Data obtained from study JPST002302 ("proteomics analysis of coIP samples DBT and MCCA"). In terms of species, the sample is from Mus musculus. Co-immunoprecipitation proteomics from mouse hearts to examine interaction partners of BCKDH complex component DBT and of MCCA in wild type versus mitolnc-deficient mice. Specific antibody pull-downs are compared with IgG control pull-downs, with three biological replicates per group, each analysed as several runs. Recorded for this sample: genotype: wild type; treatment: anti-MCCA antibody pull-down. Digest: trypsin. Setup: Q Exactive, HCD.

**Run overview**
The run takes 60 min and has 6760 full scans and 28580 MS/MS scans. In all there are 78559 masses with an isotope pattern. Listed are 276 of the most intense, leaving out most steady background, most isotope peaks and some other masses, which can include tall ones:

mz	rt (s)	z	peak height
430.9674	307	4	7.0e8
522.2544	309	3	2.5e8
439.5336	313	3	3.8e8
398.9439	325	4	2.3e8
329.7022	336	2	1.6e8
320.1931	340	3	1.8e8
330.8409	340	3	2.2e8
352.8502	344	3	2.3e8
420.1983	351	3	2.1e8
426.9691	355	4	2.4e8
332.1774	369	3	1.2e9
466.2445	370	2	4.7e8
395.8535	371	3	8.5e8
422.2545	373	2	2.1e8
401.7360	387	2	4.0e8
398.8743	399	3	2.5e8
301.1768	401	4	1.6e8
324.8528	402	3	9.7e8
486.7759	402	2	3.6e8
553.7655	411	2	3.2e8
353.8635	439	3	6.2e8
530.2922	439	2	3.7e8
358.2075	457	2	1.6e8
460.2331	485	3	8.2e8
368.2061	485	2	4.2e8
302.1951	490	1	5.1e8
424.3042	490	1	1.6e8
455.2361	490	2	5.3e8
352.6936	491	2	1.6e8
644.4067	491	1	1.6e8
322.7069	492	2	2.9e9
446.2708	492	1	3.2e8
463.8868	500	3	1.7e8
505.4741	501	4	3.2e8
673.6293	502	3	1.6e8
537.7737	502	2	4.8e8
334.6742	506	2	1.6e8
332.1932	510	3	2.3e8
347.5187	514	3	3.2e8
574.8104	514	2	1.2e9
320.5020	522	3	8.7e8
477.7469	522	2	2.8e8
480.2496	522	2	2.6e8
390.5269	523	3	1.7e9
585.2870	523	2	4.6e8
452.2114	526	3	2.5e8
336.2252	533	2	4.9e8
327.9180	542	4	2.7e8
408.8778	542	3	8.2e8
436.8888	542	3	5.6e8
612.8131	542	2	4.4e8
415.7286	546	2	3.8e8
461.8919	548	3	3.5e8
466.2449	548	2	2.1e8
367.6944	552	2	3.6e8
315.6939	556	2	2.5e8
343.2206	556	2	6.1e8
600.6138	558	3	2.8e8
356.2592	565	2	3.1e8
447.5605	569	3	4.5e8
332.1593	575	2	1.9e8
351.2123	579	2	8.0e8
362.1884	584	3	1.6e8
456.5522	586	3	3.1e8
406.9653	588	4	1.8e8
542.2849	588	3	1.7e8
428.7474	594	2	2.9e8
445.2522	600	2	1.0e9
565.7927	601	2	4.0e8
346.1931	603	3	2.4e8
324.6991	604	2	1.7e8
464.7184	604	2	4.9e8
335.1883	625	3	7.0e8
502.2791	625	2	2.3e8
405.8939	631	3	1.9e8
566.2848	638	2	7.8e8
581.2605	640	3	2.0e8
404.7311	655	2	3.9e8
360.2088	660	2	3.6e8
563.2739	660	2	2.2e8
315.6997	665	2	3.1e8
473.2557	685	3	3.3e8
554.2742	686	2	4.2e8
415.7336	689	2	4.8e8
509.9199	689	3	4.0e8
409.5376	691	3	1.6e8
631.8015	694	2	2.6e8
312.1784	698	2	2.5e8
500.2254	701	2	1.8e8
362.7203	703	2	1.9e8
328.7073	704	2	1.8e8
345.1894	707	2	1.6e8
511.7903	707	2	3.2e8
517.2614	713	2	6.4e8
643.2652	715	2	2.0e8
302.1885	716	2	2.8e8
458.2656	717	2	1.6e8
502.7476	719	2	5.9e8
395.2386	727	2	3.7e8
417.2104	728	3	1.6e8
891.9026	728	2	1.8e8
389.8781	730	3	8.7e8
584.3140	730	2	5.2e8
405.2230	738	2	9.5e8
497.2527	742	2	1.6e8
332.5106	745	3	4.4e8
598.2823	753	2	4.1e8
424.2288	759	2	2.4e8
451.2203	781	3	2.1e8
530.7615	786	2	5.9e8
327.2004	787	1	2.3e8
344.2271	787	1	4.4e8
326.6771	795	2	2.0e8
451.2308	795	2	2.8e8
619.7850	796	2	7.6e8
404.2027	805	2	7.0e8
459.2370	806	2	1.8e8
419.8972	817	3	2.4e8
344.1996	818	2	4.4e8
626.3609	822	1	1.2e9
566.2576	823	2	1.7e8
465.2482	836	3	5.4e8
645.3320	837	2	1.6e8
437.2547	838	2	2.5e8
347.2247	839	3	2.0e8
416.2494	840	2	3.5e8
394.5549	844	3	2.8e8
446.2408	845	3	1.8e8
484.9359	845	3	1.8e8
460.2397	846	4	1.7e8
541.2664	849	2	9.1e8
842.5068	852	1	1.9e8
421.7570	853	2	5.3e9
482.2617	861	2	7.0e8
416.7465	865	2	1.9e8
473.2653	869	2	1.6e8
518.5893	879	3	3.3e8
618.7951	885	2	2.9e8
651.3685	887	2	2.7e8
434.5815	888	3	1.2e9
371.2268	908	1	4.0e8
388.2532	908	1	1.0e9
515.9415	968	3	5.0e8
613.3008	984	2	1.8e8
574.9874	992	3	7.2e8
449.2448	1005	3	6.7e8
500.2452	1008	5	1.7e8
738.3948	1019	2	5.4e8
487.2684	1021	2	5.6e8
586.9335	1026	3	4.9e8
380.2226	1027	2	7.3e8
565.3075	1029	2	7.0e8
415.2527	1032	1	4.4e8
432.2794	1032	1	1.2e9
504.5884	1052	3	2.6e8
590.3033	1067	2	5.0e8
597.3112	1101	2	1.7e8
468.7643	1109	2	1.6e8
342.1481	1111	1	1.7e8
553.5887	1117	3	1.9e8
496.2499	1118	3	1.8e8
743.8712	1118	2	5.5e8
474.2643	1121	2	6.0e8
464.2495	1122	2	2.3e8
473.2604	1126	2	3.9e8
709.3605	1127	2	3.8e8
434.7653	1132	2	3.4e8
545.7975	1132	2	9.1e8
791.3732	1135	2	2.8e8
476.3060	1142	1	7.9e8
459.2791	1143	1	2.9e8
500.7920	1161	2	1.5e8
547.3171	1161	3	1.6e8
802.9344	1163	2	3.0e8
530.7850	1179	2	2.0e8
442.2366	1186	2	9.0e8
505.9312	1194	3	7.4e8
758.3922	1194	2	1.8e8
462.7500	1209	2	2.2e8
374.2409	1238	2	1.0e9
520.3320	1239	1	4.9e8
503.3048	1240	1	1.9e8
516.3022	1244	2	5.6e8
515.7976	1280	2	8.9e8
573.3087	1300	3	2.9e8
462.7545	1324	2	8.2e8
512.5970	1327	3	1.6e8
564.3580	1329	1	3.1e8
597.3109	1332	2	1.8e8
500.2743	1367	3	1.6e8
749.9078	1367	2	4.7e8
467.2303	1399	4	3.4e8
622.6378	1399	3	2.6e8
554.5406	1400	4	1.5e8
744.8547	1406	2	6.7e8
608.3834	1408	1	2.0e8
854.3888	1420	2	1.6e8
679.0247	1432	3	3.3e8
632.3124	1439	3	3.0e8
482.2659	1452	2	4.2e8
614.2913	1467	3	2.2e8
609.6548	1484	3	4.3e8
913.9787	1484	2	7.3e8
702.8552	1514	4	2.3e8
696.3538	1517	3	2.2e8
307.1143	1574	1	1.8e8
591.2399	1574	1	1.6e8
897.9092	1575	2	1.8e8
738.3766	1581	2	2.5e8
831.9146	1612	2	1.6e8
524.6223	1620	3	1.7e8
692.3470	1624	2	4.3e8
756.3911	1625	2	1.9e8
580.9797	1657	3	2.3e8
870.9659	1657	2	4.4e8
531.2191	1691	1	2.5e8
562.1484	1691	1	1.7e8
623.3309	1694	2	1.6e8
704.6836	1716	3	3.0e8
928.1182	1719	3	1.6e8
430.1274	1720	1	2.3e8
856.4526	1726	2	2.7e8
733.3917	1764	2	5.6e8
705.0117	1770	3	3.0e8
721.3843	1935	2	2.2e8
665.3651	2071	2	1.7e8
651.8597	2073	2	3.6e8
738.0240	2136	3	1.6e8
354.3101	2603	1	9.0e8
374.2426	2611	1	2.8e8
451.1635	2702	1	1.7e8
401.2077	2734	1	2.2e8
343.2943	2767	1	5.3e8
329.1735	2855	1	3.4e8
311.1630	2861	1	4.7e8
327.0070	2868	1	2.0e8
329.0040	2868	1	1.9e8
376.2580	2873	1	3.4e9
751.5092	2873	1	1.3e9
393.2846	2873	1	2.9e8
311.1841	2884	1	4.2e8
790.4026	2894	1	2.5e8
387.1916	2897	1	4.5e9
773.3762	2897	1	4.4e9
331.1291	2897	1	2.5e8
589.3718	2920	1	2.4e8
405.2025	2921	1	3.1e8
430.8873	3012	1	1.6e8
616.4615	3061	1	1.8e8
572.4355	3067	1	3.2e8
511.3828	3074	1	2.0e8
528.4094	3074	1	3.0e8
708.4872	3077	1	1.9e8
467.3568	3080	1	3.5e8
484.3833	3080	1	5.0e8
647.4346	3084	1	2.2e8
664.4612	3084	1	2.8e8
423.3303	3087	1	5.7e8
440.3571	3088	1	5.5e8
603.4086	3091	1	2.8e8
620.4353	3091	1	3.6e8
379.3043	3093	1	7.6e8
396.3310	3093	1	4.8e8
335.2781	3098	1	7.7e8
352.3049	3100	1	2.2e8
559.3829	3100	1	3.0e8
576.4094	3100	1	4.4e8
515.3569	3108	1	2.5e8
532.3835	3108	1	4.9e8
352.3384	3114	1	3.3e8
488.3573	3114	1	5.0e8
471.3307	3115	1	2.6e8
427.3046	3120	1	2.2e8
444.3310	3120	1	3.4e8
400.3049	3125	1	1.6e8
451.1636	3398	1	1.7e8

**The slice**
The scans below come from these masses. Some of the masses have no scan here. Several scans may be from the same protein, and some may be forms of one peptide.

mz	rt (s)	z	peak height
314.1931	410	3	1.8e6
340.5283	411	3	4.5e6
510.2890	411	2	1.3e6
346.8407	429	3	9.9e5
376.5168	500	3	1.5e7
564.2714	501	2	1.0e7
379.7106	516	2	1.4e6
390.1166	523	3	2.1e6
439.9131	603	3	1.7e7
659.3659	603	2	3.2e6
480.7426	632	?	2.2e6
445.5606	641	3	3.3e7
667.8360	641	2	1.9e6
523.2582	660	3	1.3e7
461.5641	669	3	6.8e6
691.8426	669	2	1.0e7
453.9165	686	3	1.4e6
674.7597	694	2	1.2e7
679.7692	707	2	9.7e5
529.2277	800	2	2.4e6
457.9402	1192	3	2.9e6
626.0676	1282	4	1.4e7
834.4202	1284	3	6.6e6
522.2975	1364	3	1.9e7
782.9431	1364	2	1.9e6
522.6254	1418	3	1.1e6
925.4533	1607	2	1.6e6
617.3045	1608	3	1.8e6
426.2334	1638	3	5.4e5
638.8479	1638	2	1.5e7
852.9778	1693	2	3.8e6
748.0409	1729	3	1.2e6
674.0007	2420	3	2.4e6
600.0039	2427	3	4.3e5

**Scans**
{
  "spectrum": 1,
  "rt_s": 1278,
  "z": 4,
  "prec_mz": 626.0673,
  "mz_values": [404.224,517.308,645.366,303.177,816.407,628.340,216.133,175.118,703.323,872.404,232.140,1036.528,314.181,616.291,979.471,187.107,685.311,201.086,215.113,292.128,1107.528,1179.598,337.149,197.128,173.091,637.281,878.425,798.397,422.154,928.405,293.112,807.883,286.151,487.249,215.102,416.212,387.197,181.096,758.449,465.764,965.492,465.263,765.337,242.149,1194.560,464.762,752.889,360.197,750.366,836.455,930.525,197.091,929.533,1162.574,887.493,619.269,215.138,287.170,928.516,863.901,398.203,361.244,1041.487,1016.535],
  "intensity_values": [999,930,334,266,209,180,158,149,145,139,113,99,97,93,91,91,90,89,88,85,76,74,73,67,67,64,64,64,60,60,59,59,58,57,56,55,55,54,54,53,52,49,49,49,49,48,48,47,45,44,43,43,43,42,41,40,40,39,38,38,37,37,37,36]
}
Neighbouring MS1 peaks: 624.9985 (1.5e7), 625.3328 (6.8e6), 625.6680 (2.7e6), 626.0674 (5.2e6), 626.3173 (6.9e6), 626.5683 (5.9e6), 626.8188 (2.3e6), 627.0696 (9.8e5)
Ions assigned: y1 +R at 175.118, y2 +G at 232.140, y3 +A at 303.177, y4 +T at 404.224, y5 +I at 517.308, y6 +Q at 645.366, y7 +L at 758.449, y8 +E at 887.493, y9 +E at 1016.535, y10 +Y at 1179.598, b2 +SK at 216.133, b3 +A at 287.170, b4 +E at 416.212, b5 +A at 487.249, b6 +E at 616.291, b7 +S at 703.323, b8 +L at 816.407, b9 +Y at 979.471, b10 +Q at 1107.528, b11 +S at 1194.560, b14 2+ +KYE at 807.883, b15 2+ +E at 872.404, y2-NH3 at 215.113, y3-NH3 at 286.151, y4-NH3 at 387.197, y6-NH3 at 628.340, y6-H2O 2+ at 314.181, y10-NH3 at 1162.574, y13-H2O 2+ at 752.889, b4-H2O at 398.203, b7-H2O at 685.311, b8-H2O at 798.397, internal TA at 173.091, internal IT-H2O at 197.128, internal AE at 201.086, internal IT at 215.138, internal LQ at 242.149, internal YQ at 292.128, internal YE at 293.112, internal YEE at 422.154
Peptide: SKAEAESLYQSKYEELQITAGR, probability 99%
Source protein: Keratin, type II cytoskeletal 1 (KRT1, P04264, Homo sapiens) (or a close relative), a common contaminant

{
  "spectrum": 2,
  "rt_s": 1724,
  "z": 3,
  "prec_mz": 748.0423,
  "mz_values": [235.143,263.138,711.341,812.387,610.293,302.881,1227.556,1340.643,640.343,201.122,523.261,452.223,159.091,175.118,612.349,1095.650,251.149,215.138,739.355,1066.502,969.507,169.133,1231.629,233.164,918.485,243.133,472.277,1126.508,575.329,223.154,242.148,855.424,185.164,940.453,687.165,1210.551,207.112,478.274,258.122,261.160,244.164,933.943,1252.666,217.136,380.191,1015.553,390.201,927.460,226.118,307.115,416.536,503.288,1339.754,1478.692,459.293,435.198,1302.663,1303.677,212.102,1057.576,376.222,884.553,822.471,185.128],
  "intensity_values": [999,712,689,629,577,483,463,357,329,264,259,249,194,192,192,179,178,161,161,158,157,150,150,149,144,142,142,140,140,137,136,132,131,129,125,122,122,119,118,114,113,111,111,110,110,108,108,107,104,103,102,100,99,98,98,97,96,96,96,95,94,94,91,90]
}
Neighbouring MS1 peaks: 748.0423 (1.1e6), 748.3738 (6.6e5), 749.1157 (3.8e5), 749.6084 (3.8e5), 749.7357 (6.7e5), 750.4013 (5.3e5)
Ions assigned: y1 +R at 175.118, y4 +GGY at 452.223, y5 +A at 523.261, y6 +S at 610.293, y7 +T at 711.341, y8 +T at 812.387, y9 +Q at 940.453, y11 +DA at 1126.508, y12 +T at 1227.556, y13 +I at 1340.643, y14 2+ +H at 739.355, y17 2+ +FEL at 933.943, b2 +VY at 263.138, b3 +L at 376.222, b8 at 1015.553, b10 +TD at 1231.629, b11 +A at 1302.663, y4-NH3 at 435.198, a2 at 235.143, internal IT at 215.138, internal LH-CO at 223.154, internal LF-CO at 233.164, internal EL at 243.133, internal LH at 251.149, internal LF at 261.160, internal ELH at 380.191, internal LFE at 390.201, internal LFEL at 503.288, b11 M+1 at 1303.677
Peptide: VYLFELHITDAQTTSAGGYR, probability 99%
Source protein: Myosin-binding protein C, cardiac-type (Mybpc3, O70468)

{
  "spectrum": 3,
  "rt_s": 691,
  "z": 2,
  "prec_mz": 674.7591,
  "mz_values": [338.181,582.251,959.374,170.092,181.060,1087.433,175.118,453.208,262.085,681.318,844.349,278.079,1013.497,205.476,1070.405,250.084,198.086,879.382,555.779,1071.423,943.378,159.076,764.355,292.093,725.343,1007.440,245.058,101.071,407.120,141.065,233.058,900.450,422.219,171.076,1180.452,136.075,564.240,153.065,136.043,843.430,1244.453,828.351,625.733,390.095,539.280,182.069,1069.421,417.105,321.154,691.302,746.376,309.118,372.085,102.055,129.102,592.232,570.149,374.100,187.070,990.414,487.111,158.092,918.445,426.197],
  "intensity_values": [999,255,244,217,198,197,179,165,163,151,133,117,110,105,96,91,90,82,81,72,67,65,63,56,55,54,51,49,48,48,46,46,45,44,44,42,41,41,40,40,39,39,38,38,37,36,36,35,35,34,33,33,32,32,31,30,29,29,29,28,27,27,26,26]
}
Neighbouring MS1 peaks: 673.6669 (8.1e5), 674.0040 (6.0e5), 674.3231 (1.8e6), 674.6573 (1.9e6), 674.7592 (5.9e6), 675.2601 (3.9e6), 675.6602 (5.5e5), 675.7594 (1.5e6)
Ions assigned: y1 +R at 175.118, y2 +Y at 338.181, y3 +D at 453.208, y4 +E at 582.251, y5 +V at 681.318, y6 +M[Oxidation] at 828.351, y7 +D at 943.378, b2 +NM[Dioxidation] at 278.079, y1-NH3 at 158.092, y2-NH3 at 321.154, y4-H2O at 564.240, y6-CH4SO at 764.355, y7-CH4SO at 879.382, y8-CH4SO at 1007.440, a2 at 250.084, internal M[Dioxidation]Q at 292.093, internal M[Dioxidation]QD at 407.120, immonium Q at 101.071, immonium E at 102.055, immonium Y at 136.075
Peptide: NM[Dioxidation]QDM[Oxidation]VEDYR, probability 85%
Source protein: Keratin, type II cytoskeletal 1 (KRT1, P04264, Homo sapiens) (or a close relative), a common contaminant

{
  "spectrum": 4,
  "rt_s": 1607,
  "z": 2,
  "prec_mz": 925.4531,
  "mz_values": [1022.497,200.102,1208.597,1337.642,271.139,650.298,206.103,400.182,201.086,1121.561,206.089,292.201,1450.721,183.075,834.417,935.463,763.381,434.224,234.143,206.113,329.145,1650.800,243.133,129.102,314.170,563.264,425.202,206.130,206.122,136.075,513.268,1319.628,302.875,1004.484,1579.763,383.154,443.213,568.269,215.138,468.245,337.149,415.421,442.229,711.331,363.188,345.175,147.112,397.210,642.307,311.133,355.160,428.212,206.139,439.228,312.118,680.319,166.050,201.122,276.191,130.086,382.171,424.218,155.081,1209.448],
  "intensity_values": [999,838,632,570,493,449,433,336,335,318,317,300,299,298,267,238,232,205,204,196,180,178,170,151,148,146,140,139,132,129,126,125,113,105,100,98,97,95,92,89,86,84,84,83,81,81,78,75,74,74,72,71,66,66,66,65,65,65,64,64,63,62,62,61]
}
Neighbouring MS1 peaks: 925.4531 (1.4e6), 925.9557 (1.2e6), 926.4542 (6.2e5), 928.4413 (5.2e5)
Ions assigned: y1 +K at 147.112, y2 +S at 234.143, y3 +E at 363.188, y4 +A at 434.224, y5 +E at 563.264, y6 +S at 650.298, y7 +L at 763.381, y8 +A at 834.417, y9 +T at 935.463, y10 +S at 1022.497, y11 +V at 1121.561, y12 +S at 1208.597, y13 +E at 1337.642, y14 +L at 1450.721, y15 +E at 1579.763, y16 +A at 1650.800, b2 +AQ at 200.102, b3 +A at 271.139, b4 +E at 400.182, b5 +L at 513.268, b6 +E at 642.307, y1-H2O at 129.102, y1-NH3 at 130.086, y3-H2O at 345.175, y10-H2O at 1004.484, y13-H2O at 1319.628, b2-NH3 at 183.075, b4-H2O at 382.171, b4-NH3 at 383.154, b7-H2O at 711.331, internal AE at 201.086, internal LS at 201.122, internal EL-CO at 215.138, internal EL at 243.133, internal QAE-H2O at 311.133, internal AEL at 314.170, internal QAE at 329.145, internal QAEL at 442.229, internal AELE at 443.213
Peptide: AQAELESVSTALSEAESK, probability 99%
Source protein: Myosin-14 (Myh14, Q6URW6)

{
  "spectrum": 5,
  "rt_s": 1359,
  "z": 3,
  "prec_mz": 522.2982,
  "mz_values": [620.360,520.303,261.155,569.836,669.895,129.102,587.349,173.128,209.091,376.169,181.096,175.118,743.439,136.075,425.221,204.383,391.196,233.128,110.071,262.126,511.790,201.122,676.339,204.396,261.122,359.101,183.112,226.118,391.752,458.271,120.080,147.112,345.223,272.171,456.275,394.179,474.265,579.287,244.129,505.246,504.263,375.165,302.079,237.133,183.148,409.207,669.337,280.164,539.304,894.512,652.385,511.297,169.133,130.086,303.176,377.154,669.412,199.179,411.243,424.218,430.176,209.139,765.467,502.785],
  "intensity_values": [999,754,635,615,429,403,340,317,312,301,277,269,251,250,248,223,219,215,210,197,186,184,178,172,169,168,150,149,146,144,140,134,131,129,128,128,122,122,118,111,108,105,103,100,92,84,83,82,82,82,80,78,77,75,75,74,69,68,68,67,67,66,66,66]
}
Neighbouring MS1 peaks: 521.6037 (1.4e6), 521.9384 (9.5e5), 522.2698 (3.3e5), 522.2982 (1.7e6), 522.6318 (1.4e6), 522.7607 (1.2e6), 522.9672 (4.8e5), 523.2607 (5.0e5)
Ions assigned: y1 +R at 175.118, y2 +P at 272.171, y5 +LQR at 669.412, y6 2+ +I at 391.752, y7 2+ +E at 456.275, y8 2+ +Q at 520.303, y9 2+ +V at 569.836, y10 2+ +T at 620.360, y11 2+ +V at 669.895, y3-NH3 at 411.243, y4-NH3 at 539.304, y5-NH3 at 652.385, y6-NH3 at 765.467, y7-NH3 at 894.512, y8-H2O 2+ at 511.297, y8-NH3 2+ at 511.790, b2-H2O at 209.091, b4-H2O at 409.207
Peptide: EPVTVQEILQRPR, probability 99%
Source protein: Myosin-binding protein C, cardiac-type (Mybpc3, O70468)

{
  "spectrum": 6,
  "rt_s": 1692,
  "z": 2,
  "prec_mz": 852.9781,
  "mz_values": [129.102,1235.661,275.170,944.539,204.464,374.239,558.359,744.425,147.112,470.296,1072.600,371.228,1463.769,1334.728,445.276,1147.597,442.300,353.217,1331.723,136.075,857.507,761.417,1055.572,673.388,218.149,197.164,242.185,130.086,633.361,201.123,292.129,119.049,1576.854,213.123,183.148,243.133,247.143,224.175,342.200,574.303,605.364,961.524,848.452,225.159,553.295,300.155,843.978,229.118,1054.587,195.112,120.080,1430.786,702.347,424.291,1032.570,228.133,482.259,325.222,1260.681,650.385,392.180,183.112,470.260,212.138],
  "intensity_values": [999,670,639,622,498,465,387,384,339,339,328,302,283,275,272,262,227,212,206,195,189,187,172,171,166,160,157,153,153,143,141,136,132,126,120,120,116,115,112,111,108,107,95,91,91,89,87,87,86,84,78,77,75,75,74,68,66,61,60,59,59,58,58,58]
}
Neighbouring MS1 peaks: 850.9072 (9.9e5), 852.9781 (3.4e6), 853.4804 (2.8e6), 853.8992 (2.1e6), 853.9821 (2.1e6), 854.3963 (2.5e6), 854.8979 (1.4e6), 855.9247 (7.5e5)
Ions assigned: y1 +K at 147.112, y2 +A at 218.149, y3 +G at 275.170, y4 +V at 374.239, y5 +A at 445.276, y6 +L at 558.359, y7 +D at 673.388, y8 +A at 744.425, y9 +I at 857.507, y10 +S at 944.539, y11 +Q at 1072.600, y12 +Y at 1235.661, y13 +V at 1334.728, y14 +E at 1463.769, y15 +L at 1576.854, b2 +KL at 242.185, b3 +E at 371.228, b4 +V at 470.296, b5 +Y at 633.361, b6 +Q at 761.417, b7 +S at 848.452, b9 +IA at 1032.570, b10 +D at 1147.597, b10 2+ at 574.303, b11 +L at 1260.681, b12 +A at 1331.723, b13 +V at 1430.786, y1-H2O at 129.102, y1-NH3 at 130.086, y2-NH3 at 201.123, y11-H2O at 1054.587, y11-NH3 at 1055.572, b2-H2O at 224.175, b2-NH3 at 225.159, b3-H2O at 353.217, a4 at 442.300, a5 at 605.364, parent-H2O 2+ at 843.978, internal AVG at 228.133, internal EV at 229.118, internal LE at 243.133, internal YQ at 292.129, internal IAD at 300.155, internal LEV at 342.200, internal EVY at 392.180, immonium Y at 136.075
Peptide: KLEVYQSIADLAVGAK, probability 99%
Source protein: Myosin-binding protein C, cardiac-type (Mybpc3, O70468)

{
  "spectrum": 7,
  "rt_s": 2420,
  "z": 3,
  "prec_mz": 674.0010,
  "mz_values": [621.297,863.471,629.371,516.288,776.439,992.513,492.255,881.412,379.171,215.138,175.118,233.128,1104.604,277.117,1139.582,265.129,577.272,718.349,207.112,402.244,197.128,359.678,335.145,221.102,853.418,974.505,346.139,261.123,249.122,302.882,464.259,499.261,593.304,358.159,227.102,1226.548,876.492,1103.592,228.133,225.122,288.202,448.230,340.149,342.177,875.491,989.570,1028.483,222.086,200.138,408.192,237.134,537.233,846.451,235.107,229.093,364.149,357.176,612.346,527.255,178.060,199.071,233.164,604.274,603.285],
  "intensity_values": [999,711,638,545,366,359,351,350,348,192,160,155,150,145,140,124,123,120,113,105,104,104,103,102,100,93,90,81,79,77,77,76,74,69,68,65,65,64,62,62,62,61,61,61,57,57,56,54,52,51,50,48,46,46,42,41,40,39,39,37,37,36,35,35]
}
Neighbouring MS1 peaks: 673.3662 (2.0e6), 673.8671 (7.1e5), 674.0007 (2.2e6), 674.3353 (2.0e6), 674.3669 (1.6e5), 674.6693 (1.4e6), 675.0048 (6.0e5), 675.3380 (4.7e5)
Ions assigned: y1 +R at 175.118, y2 +L at 288.202, y3 +N at 402.244, y4 +N at 516.288, y5 +I at 629.371, y6 +F at 776.439, y7 +S at 863.471, y8 +E at 992.513, y9 +F at 1139.582, b2 +[Delta:H(2)C(2)]-TH at 265.129, b3 +N at 379.171, b4 +L at 492.255, b5 +E at 621.297, b6 +P at 718.349, b6 2+ at 359.678, b7 +Y at 881.412, b8 +F at 1028.483, y4-NH3 at 499.261, y5-NH3 at 612.346, y7-NH3 at 846.451, y8-H2O at 974.505, b5-H2O at 603.285, b5-NH3 at 604.274, b10-H2O at 1226.548, a2 at 237.134, a4 at 464.259, a5 at 593.304, a7 at 853.418, internal NL-CO at 200.138, internal SF-CO at 207.112, internal EP at 227.102, internal NL at 228.133, internal NN at 229.093, internal PY-CO at 233.128, internal SF at 235.107, internal FE-CO at 249.122, internal PY at 261.123, internal FE at 277.117, internal INN at 342.177, internal FES-H2O at 346.139, internal NLE at 357.176, internal FES at 364.149, internal PYF at 408.192, internal EPYF at 537.233
Peptide: [Delta:H(2)C(2)]-THNLEPYFESFINNLR, probability 85%
Source protein: Keratin, type II cytoskeletal 1 (KRT1, P04264, Homo sapiens) (or a close relative), a common contaminant

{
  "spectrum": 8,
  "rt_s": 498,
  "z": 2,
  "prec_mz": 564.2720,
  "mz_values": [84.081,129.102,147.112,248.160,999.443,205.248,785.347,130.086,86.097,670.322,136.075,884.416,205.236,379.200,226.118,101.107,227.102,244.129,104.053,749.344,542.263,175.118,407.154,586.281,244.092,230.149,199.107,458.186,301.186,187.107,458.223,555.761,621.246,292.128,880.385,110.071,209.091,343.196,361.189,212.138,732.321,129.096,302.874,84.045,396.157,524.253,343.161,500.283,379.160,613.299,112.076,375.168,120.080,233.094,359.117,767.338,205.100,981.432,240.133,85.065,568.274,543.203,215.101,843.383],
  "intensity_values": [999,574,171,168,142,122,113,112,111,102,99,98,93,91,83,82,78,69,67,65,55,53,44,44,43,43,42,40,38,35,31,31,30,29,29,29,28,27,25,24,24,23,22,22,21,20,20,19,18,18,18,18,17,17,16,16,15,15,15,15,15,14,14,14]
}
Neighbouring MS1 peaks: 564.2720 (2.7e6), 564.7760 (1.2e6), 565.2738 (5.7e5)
Ions assigned: y1 +K at 147.112, y2 +T at 248.160, y3 +M at 379.200, y4 +Y at 542.263, y5 +A at 613.299, y6 +G at 670.322, y7 +D at 785.347, y8 +V at 884.416, y9 +D at 999.443, b2 +KD at 244.129, b3 +V at 343.196, b4 +D at 458.223, b6 +GA at 586.281, b7 +Y at 749.344, b8 +M at 880.385, b9 +T at 981.432, y1-H2O at 129.102, y1-NH3 at 130.086, y2-H2O at 230.149, y3-H2O at 361.189, y4-H2O at 524.253, y7-H2O at 767.338, b2-H2O at 226.118, b2-NH3 at 227.102, b6-H2O at 568.274, b7-NH3 at 732.321, a1 at 101.107, parent-NH3 2+ at 555.761, internal DV-CO at 187.107, internal MT-CO at 205.100, internal DV at 215.101, internal MT at 233.094, internal DGA at 244.092, internal GAY at 292.128, internal VDGA at 343.161, internal YMT at 396.157, internal DGAY at 407.154, immonium K-NH3 at 84.081, immonium M at 104.053, immonium Y at 136.075
Peptide: KDVDGAYMTK, probability 99%
Source protein: Keratin, type II cytoskeletal 1 (KRT1, P04264, Homo sapiens) (or a close relative), a common contaminant

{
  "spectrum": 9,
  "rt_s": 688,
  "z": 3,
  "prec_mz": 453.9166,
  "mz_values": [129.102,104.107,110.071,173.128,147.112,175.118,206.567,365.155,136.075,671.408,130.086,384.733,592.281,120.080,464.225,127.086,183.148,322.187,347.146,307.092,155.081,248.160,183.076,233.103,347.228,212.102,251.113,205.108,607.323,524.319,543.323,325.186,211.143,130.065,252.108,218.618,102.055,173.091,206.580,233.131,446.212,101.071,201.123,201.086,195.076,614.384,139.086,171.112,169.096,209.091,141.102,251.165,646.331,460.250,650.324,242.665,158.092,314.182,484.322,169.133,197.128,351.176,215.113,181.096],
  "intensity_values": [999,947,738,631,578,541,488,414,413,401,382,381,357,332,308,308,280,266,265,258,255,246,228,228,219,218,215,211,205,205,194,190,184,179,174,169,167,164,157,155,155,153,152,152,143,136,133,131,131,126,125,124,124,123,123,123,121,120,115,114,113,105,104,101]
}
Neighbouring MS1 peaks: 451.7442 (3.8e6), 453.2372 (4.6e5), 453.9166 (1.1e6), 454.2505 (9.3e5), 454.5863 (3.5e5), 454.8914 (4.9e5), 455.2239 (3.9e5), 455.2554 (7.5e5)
Ions assigned: y1 +K at 147.112, y2 +T at 248.160, y3 +V at 347.228, y6 +GPI at 614.384, y7 +G at 671.408, y8 2+ +P at 384.733, b2 +[Acetyl]-AH at 251.113, b3 +N at 365.155, b4 +V at 464.225, b6 +AG at 592.281, b13 2+ at 607.323, y1-H2O at 129.102, y1-NH3 at 130.086, b2-H2O at 233.103, b3-H2O at 347.146, b4-H2O at 446.212, internal GPG at 212.102, internal VAGP at 325.186, internal HNV at 351.176, immonium H at 110.071
Peptide: [Acetyl]-AHNVAGPGGPIVTK, probability 85%
Source protein: Myosin-binding protein C, cardiac-type (Mybpc3, O70468)

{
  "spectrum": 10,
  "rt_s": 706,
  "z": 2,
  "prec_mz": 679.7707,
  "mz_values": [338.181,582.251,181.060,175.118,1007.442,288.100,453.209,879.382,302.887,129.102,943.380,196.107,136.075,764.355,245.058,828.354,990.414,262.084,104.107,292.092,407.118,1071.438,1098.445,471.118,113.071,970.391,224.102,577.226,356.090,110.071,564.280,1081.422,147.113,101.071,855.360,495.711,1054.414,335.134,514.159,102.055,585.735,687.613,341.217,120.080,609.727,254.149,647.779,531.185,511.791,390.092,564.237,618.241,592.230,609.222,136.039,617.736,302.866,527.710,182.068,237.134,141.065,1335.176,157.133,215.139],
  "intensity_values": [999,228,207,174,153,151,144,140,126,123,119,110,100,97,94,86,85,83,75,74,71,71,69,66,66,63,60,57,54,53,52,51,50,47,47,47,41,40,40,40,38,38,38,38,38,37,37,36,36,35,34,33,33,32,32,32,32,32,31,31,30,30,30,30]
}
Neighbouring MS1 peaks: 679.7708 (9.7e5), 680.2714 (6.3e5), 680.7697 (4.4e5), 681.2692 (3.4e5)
Against scan 3, this peptide measures about 10.02 Da heavier. The peaks in common include scan 3's y1, y2, y3, y4, y6 and y7. Shifted by that mass: scan 3's b2 to 288.100.
Ions assigned: y1 +R at 175.118, y2 +Y at 338.181, y3 +D at 453.209, y4 +E at 582.251, y6 +M[Oxidation]V at 828.354, y7 +D at 943.380, y8 +Q at 1071.438, b2 +[Acetyl]-NM at 288.100, b4 +QD at 531.185, y4-H2O at 564.237, y6-CH4SO at 764.355, y7-CH4SO at 879.382, y8-CH4SO at 1007.442, y8-NH3 at 1054.414, y8-NH3 2+ at 527.710, b4-NH3 at 514.159, immonium Q at 101.071, immonium E at 102.055, immonium Y at 136.075
Peptide: [Acetyl]-NMQDM[Oxidation]VEDYR, probability 85%
Source protein: Keratin, type II cytoskeletal 1 (KRT1, P04264, Homo sapiens) (or a close relative), a common contaminant

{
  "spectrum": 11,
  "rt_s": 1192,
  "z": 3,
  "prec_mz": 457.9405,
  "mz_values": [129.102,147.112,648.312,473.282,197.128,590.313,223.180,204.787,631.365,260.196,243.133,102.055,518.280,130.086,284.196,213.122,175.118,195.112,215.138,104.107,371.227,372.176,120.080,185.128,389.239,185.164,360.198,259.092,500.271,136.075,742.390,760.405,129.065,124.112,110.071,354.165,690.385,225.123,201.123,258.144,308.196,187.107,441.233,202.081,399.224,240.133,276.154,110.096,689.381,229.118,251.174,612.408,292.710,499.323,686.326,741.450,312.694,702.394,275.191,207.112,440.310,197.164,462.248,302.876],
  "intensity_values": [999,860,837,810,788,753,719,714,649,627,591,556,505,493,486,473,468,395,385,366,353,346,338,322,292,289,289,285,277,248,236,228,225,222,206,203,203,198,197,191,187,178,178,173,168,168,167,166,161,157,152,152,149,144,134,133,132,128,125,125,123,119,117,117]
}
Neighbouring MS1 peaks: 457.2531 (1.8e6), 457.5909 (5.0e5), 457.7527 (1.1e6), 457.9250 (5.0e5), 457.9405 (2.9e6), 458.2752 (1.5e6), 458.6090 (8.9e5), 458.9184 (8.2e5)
Ions assigned: y1 +K at 147.112, y2 +L at 260.196, y3 +E at 389.239, y4 +E at 518.280, y5 +L at 631.365, y6 +E at 760.405, b2 2+ +KK at 129.102, b4 +LE at 499.323, b5 +L at 612.408, b6 +E at 741.450, b6 2+ at 371.227, y1-NH3 at 130.086, y4-H2O at 500.271, y6-H2O at 742.390, internal ELE-H2O at 354.165, internal ELE at 372.176, immonium E at 102.055
Peptide: KKLELELEELK, probability 99%
Source protein: Myosin-14 (Myh14, Q6URW6)

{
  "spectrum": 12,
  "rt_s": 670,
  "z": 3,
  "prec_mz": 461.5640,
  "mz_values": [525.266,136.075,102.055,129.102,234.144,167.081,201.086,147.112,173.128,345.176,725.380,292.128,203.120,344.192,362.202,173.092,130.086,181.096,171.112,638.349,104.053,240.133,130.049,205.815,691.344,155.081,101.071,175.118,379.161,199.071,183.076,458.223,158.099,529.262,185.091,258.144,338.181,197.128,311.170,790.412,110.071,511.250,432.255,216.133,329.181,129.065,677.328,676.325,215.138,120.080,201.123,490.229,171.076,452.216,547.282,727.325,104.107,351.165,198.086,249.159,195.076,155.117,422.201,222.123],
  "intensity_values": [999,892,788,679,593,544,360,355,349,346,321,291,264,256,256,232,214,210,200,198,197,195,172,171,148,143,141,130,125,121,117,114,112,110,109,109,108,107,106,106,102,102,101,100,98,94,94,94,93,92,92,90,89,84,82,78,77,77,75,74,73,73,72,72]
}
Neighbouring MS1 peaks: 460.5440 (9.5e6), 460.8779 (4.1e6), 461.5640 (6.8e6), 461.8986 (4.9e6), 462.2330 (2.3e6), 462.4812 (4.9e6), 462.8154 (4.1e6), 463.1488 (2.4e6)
Ions assigned: y1 +K at 147.112, y2 +S at 234.144, y3 +Q at 362.202, y4 +Y at 525.266, y5 +L at 638.349, y6 +S at 725.380, b1 +[Acetyl]-S at 130.049, b2 +K at 258.144, b3 +A at 329.181, b4 +E at 458.223, b5 +A at 529.262, y1-H2O at 129.102, y1-NH3 at 130.086, y2-H2O at 216.133, y3-H2O at 344.192, y3-NH3 at 345.176, y3-NH3 2+ at 173.092, b2-H2O at 240.133, b3-H2O at 311.170, b7-H2O at 727.325, a1 at 102.055, internal SL-CO at 173.128, internal AE-H2O at 183.076, internal AE at 201.086, internal SL at 201.123, internal YQ at 292.128, internal YQS at 379.161, immonium Q at 101.071, immonium Y at 136.075
Peptide: [Acetyl]-SKAEAESLYQSK, probability 85%
Source protein: Keratin, type II cytoskeletal 1 (KRT1, P04264, Homo sapiens) (or a close relative), a common contaminant

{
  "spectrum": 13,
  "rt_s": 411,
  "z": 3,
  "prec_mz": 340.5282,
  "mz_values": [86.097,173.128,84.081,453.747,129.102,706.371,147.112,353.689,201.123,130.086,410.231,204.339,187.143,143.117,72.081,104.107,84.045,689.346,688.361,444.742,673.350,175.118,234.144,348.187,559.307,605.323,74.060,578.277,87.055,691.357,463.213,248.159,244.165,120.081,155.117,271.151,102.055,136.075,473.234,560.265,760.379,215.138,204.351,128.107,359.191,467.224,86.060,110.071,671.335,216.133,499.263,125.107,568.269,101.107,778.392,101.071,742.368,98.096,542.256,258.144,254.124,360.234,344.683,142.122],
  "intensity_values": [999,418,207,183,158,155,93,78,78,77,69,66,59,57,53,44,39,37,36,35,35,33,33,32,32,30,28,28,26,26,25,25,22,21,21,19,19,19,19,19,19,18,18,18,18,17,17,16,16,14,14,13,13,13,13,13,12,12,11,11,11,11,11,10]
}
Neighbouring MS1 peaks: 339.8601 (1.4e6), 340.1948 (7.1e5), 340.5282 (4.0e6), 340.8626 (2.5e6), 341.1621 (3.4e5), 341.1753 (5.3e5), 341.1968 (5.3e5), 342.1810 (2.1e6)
Ions assigned: y1 +K at 147.112, y1 2+ at 74.060, y2 +S at 234.144, y3 +N at 348.187, y4 +D at 463.213, y5 +K[Methyl] at 605.323, y6 +T at 706.371, y6 2+ at 353.689, y7 2+ +I at 410.231, y8 2+ +S at 453.747, b2 +LS at 201.123, y1-H2O at 129.102, y1-NH3 at 130.086, y2-H2O at 216.133, y6-H2O at 688.361, y6-NH3 at 689.346, y6-H2O 2+ at 344.683, y8-H2O 2+ at 444.742, a2 at 173.128, internal IT-CO at 187.143, internal IT at 215.138, internal TK[Methyl] at 244.165, internal K[Methyl]D at 258.144, internal TK[Methyl]D at 359.191, internal TK[Methyl]DN at 473.234, immonium K-NH3 at 84.081, immonium L/I at 86.097, immonium N at 87.055, immonium K at 101.107
Peptide: LSITK[Methyl]DNSK, probability 85%
Source protein: CP1-10 heavy chain variable region (CP1-10VH, B5UB62)

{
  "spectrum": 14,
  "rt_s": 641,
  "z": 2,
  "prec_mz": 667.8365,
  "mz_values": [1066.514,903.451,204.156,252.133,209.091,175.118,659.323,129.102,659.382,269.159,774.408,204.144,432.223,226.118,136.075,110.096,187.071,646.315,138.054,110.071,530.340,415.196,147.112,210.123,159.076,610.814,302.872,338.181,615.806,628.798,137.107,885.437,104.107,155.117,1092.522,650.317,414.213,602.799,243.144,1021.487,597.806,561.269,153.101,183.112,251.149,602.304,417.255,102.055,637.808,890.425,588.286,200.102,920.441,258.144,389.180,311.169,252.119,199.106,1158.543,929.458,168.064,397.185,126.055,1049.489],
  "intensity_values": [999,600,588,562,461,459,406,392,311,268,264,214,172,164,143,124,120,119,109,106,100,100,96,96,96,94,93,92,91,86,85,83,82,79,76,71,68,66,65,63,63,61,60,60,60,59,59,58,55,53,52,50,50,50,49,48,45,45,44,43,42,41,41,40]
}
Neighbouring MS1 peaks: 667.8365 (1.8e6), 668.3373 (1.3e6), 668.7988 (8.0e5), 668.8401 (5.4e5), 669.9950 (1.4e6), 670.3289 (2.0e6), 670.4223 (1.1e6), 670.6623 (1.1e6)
Ions assigned: y1 +R at 175.118, y3 +NK at 417.255, y4 +I at 530.340, y5 +E at 659.382, y6 +D at 774.408, y7 +E at 903.451, y8 +Y at 1066.514, y9 2+ +K at 597.806, b2 +[Delta:H(2)C(2)]-NK at 269.159, b3 +Y at 432.223, b4 +E at 561.269, y7-H2O at 885.437, y8-NH3 at 1049.489, b2-H2O at 251.149, b2-NH3 at 252.133, b3-H2O at 414.213, b3-NH3 at 415.196, parent-NH3 2+ at 659.323, internal NK at 243.144, immonium E at 102.055, immonium Y at 136.075
Peptide: [Delta:H(2)C(2)]-NKYEDEINKR, probability 85%
Source protein: Keratin, type II cytoskeletal 1 (KRT1, P04264, Homo sapiens) (or a close relative), a common contaminant

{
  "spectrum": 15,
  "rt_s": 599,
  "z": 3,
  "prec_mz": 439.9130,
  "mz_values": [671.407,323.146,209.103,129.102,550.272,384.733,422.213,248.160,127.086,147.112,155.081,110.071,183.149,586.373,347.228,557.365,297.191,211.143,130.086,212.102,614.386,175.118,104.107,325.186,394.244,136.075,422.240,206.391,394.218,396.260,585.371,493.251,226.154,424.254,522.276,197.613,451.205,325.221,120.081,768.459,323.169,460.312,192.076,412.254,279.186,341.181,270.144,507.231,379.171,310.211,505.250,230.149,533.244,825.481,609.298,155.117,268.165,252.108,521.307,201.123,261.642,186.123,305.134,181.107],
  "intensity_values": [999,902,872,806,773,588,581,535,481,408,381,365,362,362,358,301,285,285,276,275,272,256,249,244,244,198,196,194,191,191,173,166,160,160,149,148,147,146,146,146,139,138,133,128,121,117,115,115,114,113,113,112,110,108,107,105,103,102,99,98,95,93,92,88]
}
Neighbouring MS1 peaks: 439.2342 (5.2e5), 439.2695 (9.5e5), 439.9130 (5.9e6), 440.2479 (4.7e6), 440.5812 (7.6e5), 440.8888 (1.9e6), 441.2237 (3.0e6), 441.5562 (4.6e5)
Relative to scan 9, the neutral mass is about 42.01 Da lighter. Recurring here: scan 9's y1, y2, y3, y6, y7 and y8 2+. Moved by the same mass: scan 9's b2 to 209.103, b3 to 323.146, b4 to 422.213, b6 to 550.272.
Ions assigned: y1 +K at 147.112, y2 +T at 248.160, y3 +V at 347.228, y4 +I at 460.312, y5 +P at 557.365, y5 2+ at 279.186, y6 +G at 614.386, y7 +G at 671.407, y8 +P at 768.459, y8 2+ at 384.733, y9 +G at 825.481, b2 +AH at 209.103, b3 +N at 323.146, b4 +V at 422.213, b5 +A at 493.251, b6 +G at 550.272, y1-H2O at 129.102, y1-NH3 at 130.086, y2-H2O at 230.149, b3-H2O at 305.134, b6-NH3 at 533.244, a2 at 181.107, a4 at 394.218, a6 at 522.276, internal GP-CO at 127.086, internal GP at 155.081, internal PI-CO at 183.149, internal VT at 201.123, internal PI at 211.143, internal GPG at 212.102, internal HN at 252.108, internal GPI at 268.165, internal PIV at 310.211, internal VAGP at 325.186, internal PGGPI at 422.240, internal PGGPIV at 521.307, immonium H at 110.071
Peptide: AHNVAGPGGPIVTK, probability 99%
Source protein: Myosin-binding protein C, cardiac-type (Mybpc3, O70468)

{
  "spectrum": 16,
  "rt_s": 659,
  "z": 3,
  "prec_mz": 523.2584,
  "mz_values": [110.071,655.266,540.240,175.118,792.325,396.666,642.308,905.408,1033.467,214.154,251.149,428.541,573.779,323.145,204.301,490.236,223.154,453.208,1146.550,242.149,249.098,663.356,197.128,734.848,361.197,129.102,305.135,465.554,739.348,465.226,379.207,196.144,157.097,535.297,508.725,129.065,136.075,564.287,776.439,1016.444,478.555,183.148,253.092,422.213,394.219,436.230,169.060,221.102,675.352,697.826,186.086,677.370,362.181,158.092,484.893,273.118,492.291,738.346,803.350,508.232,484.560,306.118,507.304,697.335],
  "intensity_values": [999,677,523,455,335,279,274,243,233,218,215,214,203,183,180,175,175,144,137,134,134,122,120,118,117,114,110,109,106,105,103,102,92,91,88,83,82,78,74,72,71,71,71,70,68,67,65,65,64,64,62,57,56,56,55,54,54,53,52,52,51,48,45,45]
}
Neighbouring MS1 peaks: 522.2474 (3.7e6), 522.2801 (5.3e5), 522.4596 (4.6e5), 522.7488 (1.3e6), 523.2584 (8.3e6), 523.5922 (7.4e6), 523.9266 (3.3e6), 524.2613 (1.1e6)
Ions assigned: y1 +R at 175.118, y3 +YD at 453.208, y4 +S at 540.240, y5 +D at 655.266, y6 +H at 792.325, y6 2+ at 396.666, y7 +L at 905.408, y8 +Q at 1033.467, y9 +L at 1146.550, y9 2+ at 573.779, y10 2+ +H at 642.308, y10 3+ at 428.541, y12 2+ +GQ at 734.848, y12 3+ at 490.236, b2 +VG at 157.097, b4 +QH at 422.213, b5 +L at 535.297, b6 +Q at 663.356, b7 +L at 776.439, y1-NH3 at 158.092, y2-NH3 at 273.118, y8-NH3 at 1016.444, y8-H2O 2+ at 508.232, y8-NH3 2+ at 508.725, y11-NH3 2+ at 697.826, a2 at 129.102, a4 at 394.219, a5 at 507.304, internal GQ at 186.086, internal LQ-CO at 214.154, internal HL-CO at 223.154, internal LQ at 242.149, internal HL at 251.149, internal HD at 253.092, internal GQH at 323.145, internal QHL at 379.207, internal GQHL at 436.230, internal HLQL at 492.291, immonium H at 110.071, immonium Y at 136.075
Peptide: VGQHLQLHDSYDR, probability 99%
Source protein: Myosin-binding protein C, cardiac-type (Mybpc3, O70468)

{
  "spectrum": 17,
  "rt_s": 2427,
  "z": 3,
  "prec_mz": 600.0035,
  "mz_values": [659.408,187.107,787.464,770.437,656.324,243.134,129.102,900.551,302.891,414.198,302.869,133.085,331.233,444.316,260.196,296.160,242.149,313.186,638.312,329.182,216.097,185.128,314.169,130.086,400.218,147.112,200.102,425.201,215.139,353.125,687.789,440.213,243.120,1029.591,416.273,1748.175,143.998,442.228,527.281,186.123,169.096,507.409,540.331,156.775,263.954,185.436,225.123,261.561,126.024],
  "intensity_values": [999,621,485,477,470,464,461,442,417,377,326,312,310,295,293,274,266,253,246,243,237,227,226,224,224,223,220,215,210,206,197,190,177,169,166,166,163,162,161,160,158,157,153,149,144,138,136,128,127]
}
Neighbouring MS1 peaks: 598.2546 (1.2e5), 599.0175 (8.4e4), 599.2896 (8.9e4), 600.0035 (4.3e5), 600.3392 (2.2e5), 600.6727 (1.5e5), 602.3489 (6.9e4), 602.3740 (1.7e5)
Ions assigned: y1 +K at 147.112, y2 +L at 260.196, y3 +A at 331.233, y4 +L at 444.316, y6 +SQ at 659.408, y7 +Q at 787.464, y8 +L at 900.551, y9 +E at 1029.591, b4 at 414.198, b5 +L at 527.281, b6 +E at 656.324, y1-H2O at 129.102, y1-NH3 at 130.086, y7-NH3 at 770.437, b6-H2O at 638.312, a3 at 329.182, internal LA at 185.128, internal LE-CO at 215.139, internal QS at 216.097, internal LE-H2O at 225.123, internal LQ at 242.149, internal LE at 243.134, internal QLA at 313.186, internal SQLA at 400.218
Peptide: [Formyl]-TVQGLEIELQSQLALK, probability 80%
Source protein: Keratin, type I cytoskeletal 10 (Krt10, P02535) (or a close relative), a common contaminant, if the peptide is right

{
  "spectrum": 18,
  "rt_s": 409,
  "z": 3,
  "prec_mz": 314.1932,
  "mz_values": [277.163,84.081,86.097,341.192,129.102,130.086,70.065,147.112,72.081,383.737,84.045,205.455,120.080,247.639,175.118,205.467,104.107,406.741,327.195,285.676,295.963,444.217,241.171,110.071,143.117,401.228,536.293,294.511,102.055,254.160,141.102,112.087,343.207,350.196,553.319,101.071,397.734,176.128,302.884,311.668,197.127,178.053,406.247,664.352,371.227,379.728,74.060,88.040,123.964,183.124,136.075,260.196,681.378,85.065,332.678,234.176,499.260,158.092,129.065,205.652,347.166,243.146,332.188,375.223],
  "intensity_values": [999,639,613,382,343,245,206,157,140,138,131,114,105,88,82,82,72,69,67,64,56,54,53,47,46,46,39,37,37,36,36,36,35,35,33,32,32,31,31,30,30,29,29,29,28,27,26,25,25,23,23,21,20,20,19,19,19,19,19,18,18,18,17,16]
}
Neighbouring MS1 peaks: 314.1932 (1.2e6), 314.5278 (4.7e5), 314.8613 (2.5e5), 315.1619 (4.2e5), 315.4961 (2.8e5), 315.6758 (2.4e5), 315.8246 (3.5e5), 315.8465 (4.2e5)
Ions assigned: y1 +K at 147.112, y1 2+ at 74.060, y2 +L at 260.196, y6 2+ at 379.728, b1 +[Delta:H(2)C(2)]-R at 183.124, b4 +RVD at 553.319, b4 2+ at 277.163, b5 +Q at 681.378, b5 2+ at 341.192, b6 2+ +L at 397.734, y1-H2O at 129.102, y1-NH3 at 130.086, y3-NH3 at 371.227, b4-NH3 at 536.293, b5-NH3 at 664.352, b5-H2O 2+ at 332.188, b5-NH3 2+ at 332.678, internal RVDQ at 499.260, immonium V at 72.081, immonium Q-NH3 at 84.045, immonium K-NH3 at 84.081, immonium L/I at 86.097, immonium D at 88.040, immonium Q at 101.071, immonium R-NH3 at 112.087
Peptide: [Delta:H(2)C(2)]-RRVDQLK, probability 85%
Source protein: Keratin, type II cytoskeletal 1 (KRT1, P04264, Homo sapiens) (or a close relative), a common contaminant

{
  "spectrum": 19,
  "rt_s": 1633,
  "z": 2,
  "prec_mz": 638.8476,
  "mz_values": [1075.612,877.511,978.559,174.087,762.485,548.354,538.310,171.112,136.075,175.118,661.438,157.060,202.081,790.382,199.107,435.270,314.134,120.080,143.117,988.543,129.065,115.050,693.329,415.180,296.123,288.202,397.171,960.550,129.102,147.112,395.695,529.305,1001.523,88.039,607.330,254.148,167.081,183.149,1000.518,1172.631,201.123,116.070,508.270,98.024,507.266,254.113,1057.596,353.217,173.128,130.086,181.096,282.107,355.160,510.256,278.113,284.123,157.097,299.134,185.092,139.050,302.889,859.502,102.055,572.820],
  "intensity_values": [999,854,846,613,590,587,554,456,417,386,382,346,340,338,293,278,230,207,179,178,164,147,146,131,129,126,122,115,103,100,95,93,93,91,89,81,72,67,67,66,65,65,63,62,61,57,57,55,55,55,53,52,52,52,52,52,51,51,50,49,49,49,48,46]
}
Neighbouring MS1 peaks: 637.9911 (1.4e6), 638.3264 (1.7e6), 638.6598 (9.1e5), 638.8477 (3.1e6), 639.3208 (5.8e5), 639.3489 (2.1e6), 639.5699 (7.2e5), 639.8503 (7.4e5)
Ions assigned: y1 +R at 175.118, y2 +I at 288.202, y3 +F at 435.270, y4 +L at 548.354, y5 +I at 661.438, y6 +T at 762.485, y7 +D at 877.511, y8 +T at 978.559, y9 +P at 1075.612, y9 2+ at 538.310, b2 +NS at 202.081, b3 +P at 299.134, y7-H2O at 859.502, y8-H2O at 960.550, y9-H2O at 1057.596, y9-H2O 2+ at 529.305, y10-H2O 2+ at 572.820, b3-NH3 at 282.107, a2 at 174.087, internal SP-CO at 157.097, internal SP-H2O at 167.081, internal PT-CO at 171.112, internal PT-H2O at 181.096, internal SP at 185.092, internal PT at 199.107, internal PTD-H2O at 296.123, internal PTD at 314.134, internal PTDT at 415.180, immonium D at 88.039, immonium F at 120.080
Peptide: NSPTDTILFIR, probability 99%
Source protein: Myosin-binding protein C, cardiac-type (Mybpc3, O70468)

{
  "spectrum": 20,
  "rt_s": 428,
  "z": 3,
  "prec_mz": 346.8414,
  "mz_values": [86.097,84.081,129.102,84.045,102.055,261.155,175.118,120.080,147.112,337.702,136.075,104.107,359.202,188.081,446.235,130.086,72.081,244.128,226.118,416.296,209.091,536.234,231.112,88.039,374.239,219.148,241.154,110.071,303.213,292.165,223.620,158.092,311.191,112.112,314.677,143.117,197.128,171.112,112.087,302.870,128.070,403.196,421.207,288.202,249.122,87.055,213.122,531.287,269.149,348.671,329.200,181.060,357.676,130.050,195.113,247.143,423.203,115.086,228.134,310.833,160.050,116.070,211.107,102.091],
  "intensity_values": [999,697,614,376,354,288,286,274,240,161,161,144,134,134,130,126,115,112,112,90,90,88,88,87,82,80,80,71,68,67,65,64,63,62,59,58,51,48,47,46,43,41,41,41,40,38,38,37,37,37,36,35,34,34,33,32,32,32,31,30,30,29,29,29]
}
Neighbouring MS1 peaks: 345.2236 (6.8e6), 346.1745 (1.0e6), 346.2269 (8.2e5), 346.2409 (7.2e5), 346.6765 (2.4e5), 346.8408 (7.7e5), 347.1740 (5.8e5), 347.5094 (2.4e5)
Ions assigned: y1 +K at 147.112, y2 +N at 261.155, y3 +I at 374.239, b2 +KY at 292.165, b3 +E at 421.207, b3 2+ at 211.107, b4 +D at 536.234, y1-H2O at 129.102, y1-NH3 at 130.086, y2-NH3 at 244.128, b3-H2O at 403.196, immonium E-H2O at 84.045, immonium K-NH3 at 84.081, immonium L/I at 86.097, immonium N at 87.055, immonium D at 88.039, immonium E at 102.055, immonium Y at 136.075
Peptide: KYEDEINK, probability 99%
Source protein: Keratin, type II cytoskeletal 1 (KRT1, P04264, Homo sapiens) (or a close relative), a common contaminant

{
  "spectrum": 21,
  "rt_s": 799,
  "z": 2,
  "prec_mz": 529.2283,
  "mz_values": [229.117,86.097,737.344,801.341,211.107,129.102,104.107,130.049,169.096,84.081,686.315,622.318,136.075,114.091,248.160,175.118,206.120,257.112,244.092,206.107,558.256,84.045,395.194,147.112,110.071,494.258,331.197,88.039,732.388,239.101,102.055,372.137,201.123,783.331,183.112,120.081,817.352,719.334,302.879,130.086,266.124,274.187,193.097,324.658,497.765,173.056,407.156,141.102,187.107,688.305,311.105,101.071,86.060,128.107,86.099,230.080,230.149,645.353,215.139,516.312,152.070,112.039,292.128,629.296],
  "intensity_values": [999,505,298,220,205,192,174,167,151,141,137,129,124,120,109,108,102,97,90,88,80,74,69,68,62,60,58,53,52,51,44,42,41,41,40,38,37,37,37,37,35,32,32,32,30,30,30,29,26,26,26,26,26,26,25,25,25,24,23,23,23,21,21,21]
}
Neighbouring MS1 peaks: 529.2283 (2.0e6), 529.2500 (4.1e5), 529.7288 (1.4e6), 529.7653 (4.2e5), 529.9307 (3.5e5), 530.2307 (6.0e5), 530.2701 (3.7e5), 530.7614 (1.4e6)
Ions assigned: y1 +K at 147.112, y2 +T at 248.160, y3 +M[Oxidation] at 395.194, y4 +Y at 558.256, y5 +A at 629.296, y6 +G at 686.315, y7 +D at 801.341, b2 +[Acetyl]-DV at 257.112, b3 +D at 372.137, y1-H2O at 129.102, y1-NH3 at 130.086, y2-H2O at 230.149, y3-CH4SO at 331.197, y4-CH4SO at 494.258, y6-CH4SO at 622.318, y7-CH4SO at 737.344, y7-H2O at 783.331, b2-H2O at 239.101, a1 at 130.049, a2 at 229.117, internal DGA at 244.092, internal GAY at 292.128, internal DGAY at 407.156, immonium K-NH3 at 84.081, immonium D at 88.039, immonium Y at 136.075
Peptide: [Acetyl]-DVDGAYM[Oxidation]TK, probability 80%
Source protein: Keratin, type II cytoskeletal 1 (KRT1, P04264, Homo sapiens) (or a close relative), a common contaminant, if the peptide is right

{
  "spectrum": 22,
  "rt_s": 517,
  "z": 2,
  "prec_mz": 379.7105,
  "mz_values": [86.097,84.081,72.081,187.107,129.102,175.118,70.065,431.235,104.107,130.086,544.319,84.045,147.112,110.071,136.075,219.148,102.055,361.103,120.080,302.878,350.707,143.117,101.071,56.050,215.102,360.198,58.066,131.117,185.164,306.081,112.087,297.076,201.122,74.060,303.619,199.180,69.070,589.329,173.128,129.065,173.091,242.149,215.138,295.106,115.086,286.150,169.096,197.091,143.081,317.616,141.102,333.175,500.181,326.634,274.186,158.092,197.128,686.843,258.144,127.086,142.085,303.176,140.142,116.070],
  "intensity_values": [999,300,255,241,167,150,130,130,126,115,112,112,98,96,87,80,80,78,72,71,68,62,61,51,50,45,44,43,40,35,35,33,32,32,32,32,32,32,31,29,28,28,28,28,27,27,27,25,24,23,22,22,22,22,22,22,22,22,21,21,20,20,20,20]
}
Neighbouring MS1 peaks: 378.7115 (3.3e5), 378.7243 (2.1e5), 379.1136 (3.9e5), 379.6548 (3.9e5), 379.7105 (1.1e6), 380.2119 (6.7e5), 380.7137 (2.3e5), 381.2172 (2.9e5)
Ions assigned: y1 +R at 175.118, y3 +AG at 303.176, y4 +G at 360.198, y5 +A at 431.235, y6 +L at 544.319, b2 +[Delta:H(2)C(2)]-TS at 215.102, y1-NH3 at 158.092, y3-NH3 at 286.150, b2-H2O at 197.091, a2 at 187.107, internal LAG at 242.149, immonium T at 74.060, immonium L/I at 86.097, immonium R-NH3 at 112.087
Peptide: [Delta:H(2)C(2)]-TSLAGAGR, probability 70%
Source protein: Myosin-binding protein C, cardiac-type (Mybpc3, O70468), if the peptide is right

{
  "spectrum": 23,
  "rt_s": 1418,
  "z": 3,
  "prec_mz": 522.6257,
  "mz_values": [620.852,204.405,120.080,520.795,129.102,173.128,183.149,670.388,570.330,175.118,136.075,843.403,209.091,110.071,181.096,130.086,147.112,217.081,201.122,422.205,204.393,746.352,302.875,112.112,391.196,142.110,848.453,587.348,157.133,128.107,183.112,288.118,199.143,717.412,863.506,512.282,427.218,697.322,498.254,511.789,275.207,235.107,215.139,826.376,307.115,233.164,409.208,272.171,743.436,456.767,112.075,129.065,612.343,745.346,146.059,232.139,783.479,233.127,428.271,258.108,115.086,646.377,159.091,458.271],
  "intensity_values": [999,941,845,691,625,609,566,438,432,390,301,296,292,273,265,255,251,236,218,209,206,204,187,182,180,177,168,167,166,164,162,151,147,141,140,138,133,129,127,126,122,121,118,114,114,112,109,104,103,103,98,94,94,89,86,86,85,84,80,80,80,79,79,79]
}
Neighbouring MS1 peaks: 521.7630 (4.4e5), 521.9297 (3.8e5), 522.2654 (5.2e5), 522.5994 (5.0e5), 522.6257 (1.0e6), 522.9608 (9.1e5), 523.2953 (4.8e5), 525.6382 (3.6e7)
Compared with scan 5, this peptide measures about 0.98 Da heavier. Recurring here: scan 5's y1 and y2. Shifted by that mass, divided by the ion's charge: that scan's y7 2+ to 456.767, y8 2+ to 520.795, y9 2+ to 570.330, y10 2+ to 620.852.
Ions assigned: y1 +R at 175.118, y2 +P at 272.171, y3 +R at 428.271, y6 +ILQ[Deamidated] at 783.479, y7 2+ +E at 456.767, y8 2+ +Q at 520.795, y9 2+ +V at 570.330, y10 2+ +T at 620.852, b4 at 427.218, y8-H2O 2+ at 511.789, y8-NH3 2+ at 512.282, y10-NH3 2+ at 612.343, b2-H2O at 209.091, b4-H2O at 409.208
Peptide: EPVTVQEILQ[Deamidated]RPR, probability 75% or EPVTVQ[Deamidated]EILQRPR, probability 10%
The peaks do not settle the modification site.
Source protein: Myosin-binding protein C, cardiac-type (Mybpc3, O70468)

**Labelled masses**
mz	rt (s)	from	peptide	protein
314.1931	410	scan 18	[Delta:H(2)C(2)]-RRVDQLK	KRT1 of Homo sapiens (or a close relative), a contaminant
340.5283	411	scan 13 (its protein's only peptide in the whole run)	LSITK[Methyl]DNSK	CP1-10VH (rests on one peptide)
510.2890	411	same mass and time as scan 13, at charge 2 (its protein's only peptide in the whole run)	LSITK[Methyl]DNSK	CP1-10VH (rests on one peptide)
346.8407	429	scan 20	KYEDEINK	KRT1 of Homo sapiens (or a close relative), a contaminant
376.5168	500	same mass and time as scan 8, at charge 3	KDVDGAYMTK	KRT1 of Homo sapiens (or a close relative), a contaminant
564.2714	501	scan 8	KDVDGAYMTK	KRT1 of Homo sapiens (or a close relative), a contaminant
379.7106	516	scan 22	[Delta:H(2)C(2)]-TSLAGAGR (uncertain)	Mybpc3, if the peptide is right
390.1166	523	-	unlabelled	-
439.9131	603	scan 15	AHNVAGPGGPIVTK	Mybpc3
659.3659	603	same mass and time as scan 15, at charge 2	AHNVAGPGGPIVTK	Mybpc3
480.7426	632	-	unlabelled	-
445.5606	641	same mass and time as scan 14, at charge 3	[Delta:H(2)C(2)]-NKYEDEINKR	KRT1 of Homo sapiens (or a close relative), a contaminant
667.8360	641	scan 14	[Delta:H(2)C(2)]-NKYEDEINKR	KRT1 of Homo sapiens (or a close relative), a contaminant
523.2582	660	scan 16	VGQHLQLHDSYDR	Mybpc3
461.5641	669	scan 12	[Acetyl]-SKAEAESLYQSK	KRT1 of Homo sapiens (or a close relative), a contaminant
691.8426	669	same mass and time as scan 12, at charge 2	[Acetyl]-SKAEAESLYQSK	KRT1 of Homo sapiens (or a close relative), a contaminant
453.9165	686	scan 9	[Acetyl]-AHNVAGPGGPIVTK	Mybpc3
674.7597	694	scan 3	NM[Dioxidation]QDM[Oxidation]VEDYR	KRT1 of Homo sapiens (or a close relative), a contaminant
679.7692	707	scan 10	[Acetyl]-NMQDM[Oxidation]VEDYR	KRT1 of Homo sapiens (or a close relative), a contaminant
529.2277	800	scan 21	[Acetyl]-DVDGAYM[Oxidation]TK (uncertain)	KRT1 of Homo sapiens (or a close relative), a contaminant, if the peptide is right
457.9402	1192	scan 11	KKLELELEELK	Myh14
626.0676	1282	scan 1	SKAEAESLYQSKYEELQITAGR	KRT1 of Homo sapiens (or a close relative), a contaminant
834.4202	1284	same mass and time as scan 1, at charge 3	SKAEAESLYQSKYEELQITAGR	KRT1 of Homo sapiens (or a close relative), a contaminant
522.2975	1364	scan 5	EPVTVQEILQRPR	Mybpc3
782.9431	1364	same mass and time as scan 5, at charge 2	EPVTVQEILQRPR	Mybpc3
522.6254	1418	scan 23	EPVTVQEILQ[Deamidated]RPR (site uncertain)	Mybpc3
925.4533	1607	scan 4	AQAELESVSTALSEAESK	Myh14
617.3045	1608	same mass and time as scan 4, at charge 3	AQAELESVSTALSEAESK	Myh14
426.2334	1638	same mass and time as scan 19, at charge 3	NSPTDTILFIR	Mybpc3
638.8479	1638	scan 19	NSPTDTILFIR	Mybpc3
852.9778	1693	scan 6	KLEVYQSIADLAVGAK	Mybpc3
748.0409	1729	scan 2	VYLFELHITDAQTTSAGGYR	Mybpc3
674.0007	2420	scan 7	[Delta:H(2)C(2)]-THNLEPYFESFINNLR	KRT1 of Homo sapiens (or a close relative), a contaminant
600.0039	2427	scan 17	[Formyl]-TVQGLEIELQSQLALK (uncertain)	Krt10 (or a close relative), a contaminant, if the peptide is right

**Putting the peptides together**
- Scans 1, 3, 7, 8, 10, 12, 14, 18 and 20: 8 peptides of Keratin, type II cytoskeletal 1 (KRT1, P04264, Homo sapiens), a common contaminant. These scans cover residues 224-246, 258-277, 289-298 and 365-386 of its 644 residues. 2 of the peptides could also come from a close relative. Scan 21 may belong here too.
- Scans 2, 5, 6, 9, 15, 16, 19 and 23: 6 peptides of Myosin-binding protein C, cardiac-type (Mybpc3, O70468). These scans cover residues 201-213, 217-236, 540-555, 942-968 and 1019-1029 of its 1270 residues. Scan 22 may belong here too.
- Scans 4 and 11: 2 peptides of Myosin-14 (Myh14, Q6URW6). These scans cover residues 1306-1323 and 1641-1651 of its 2000 residues.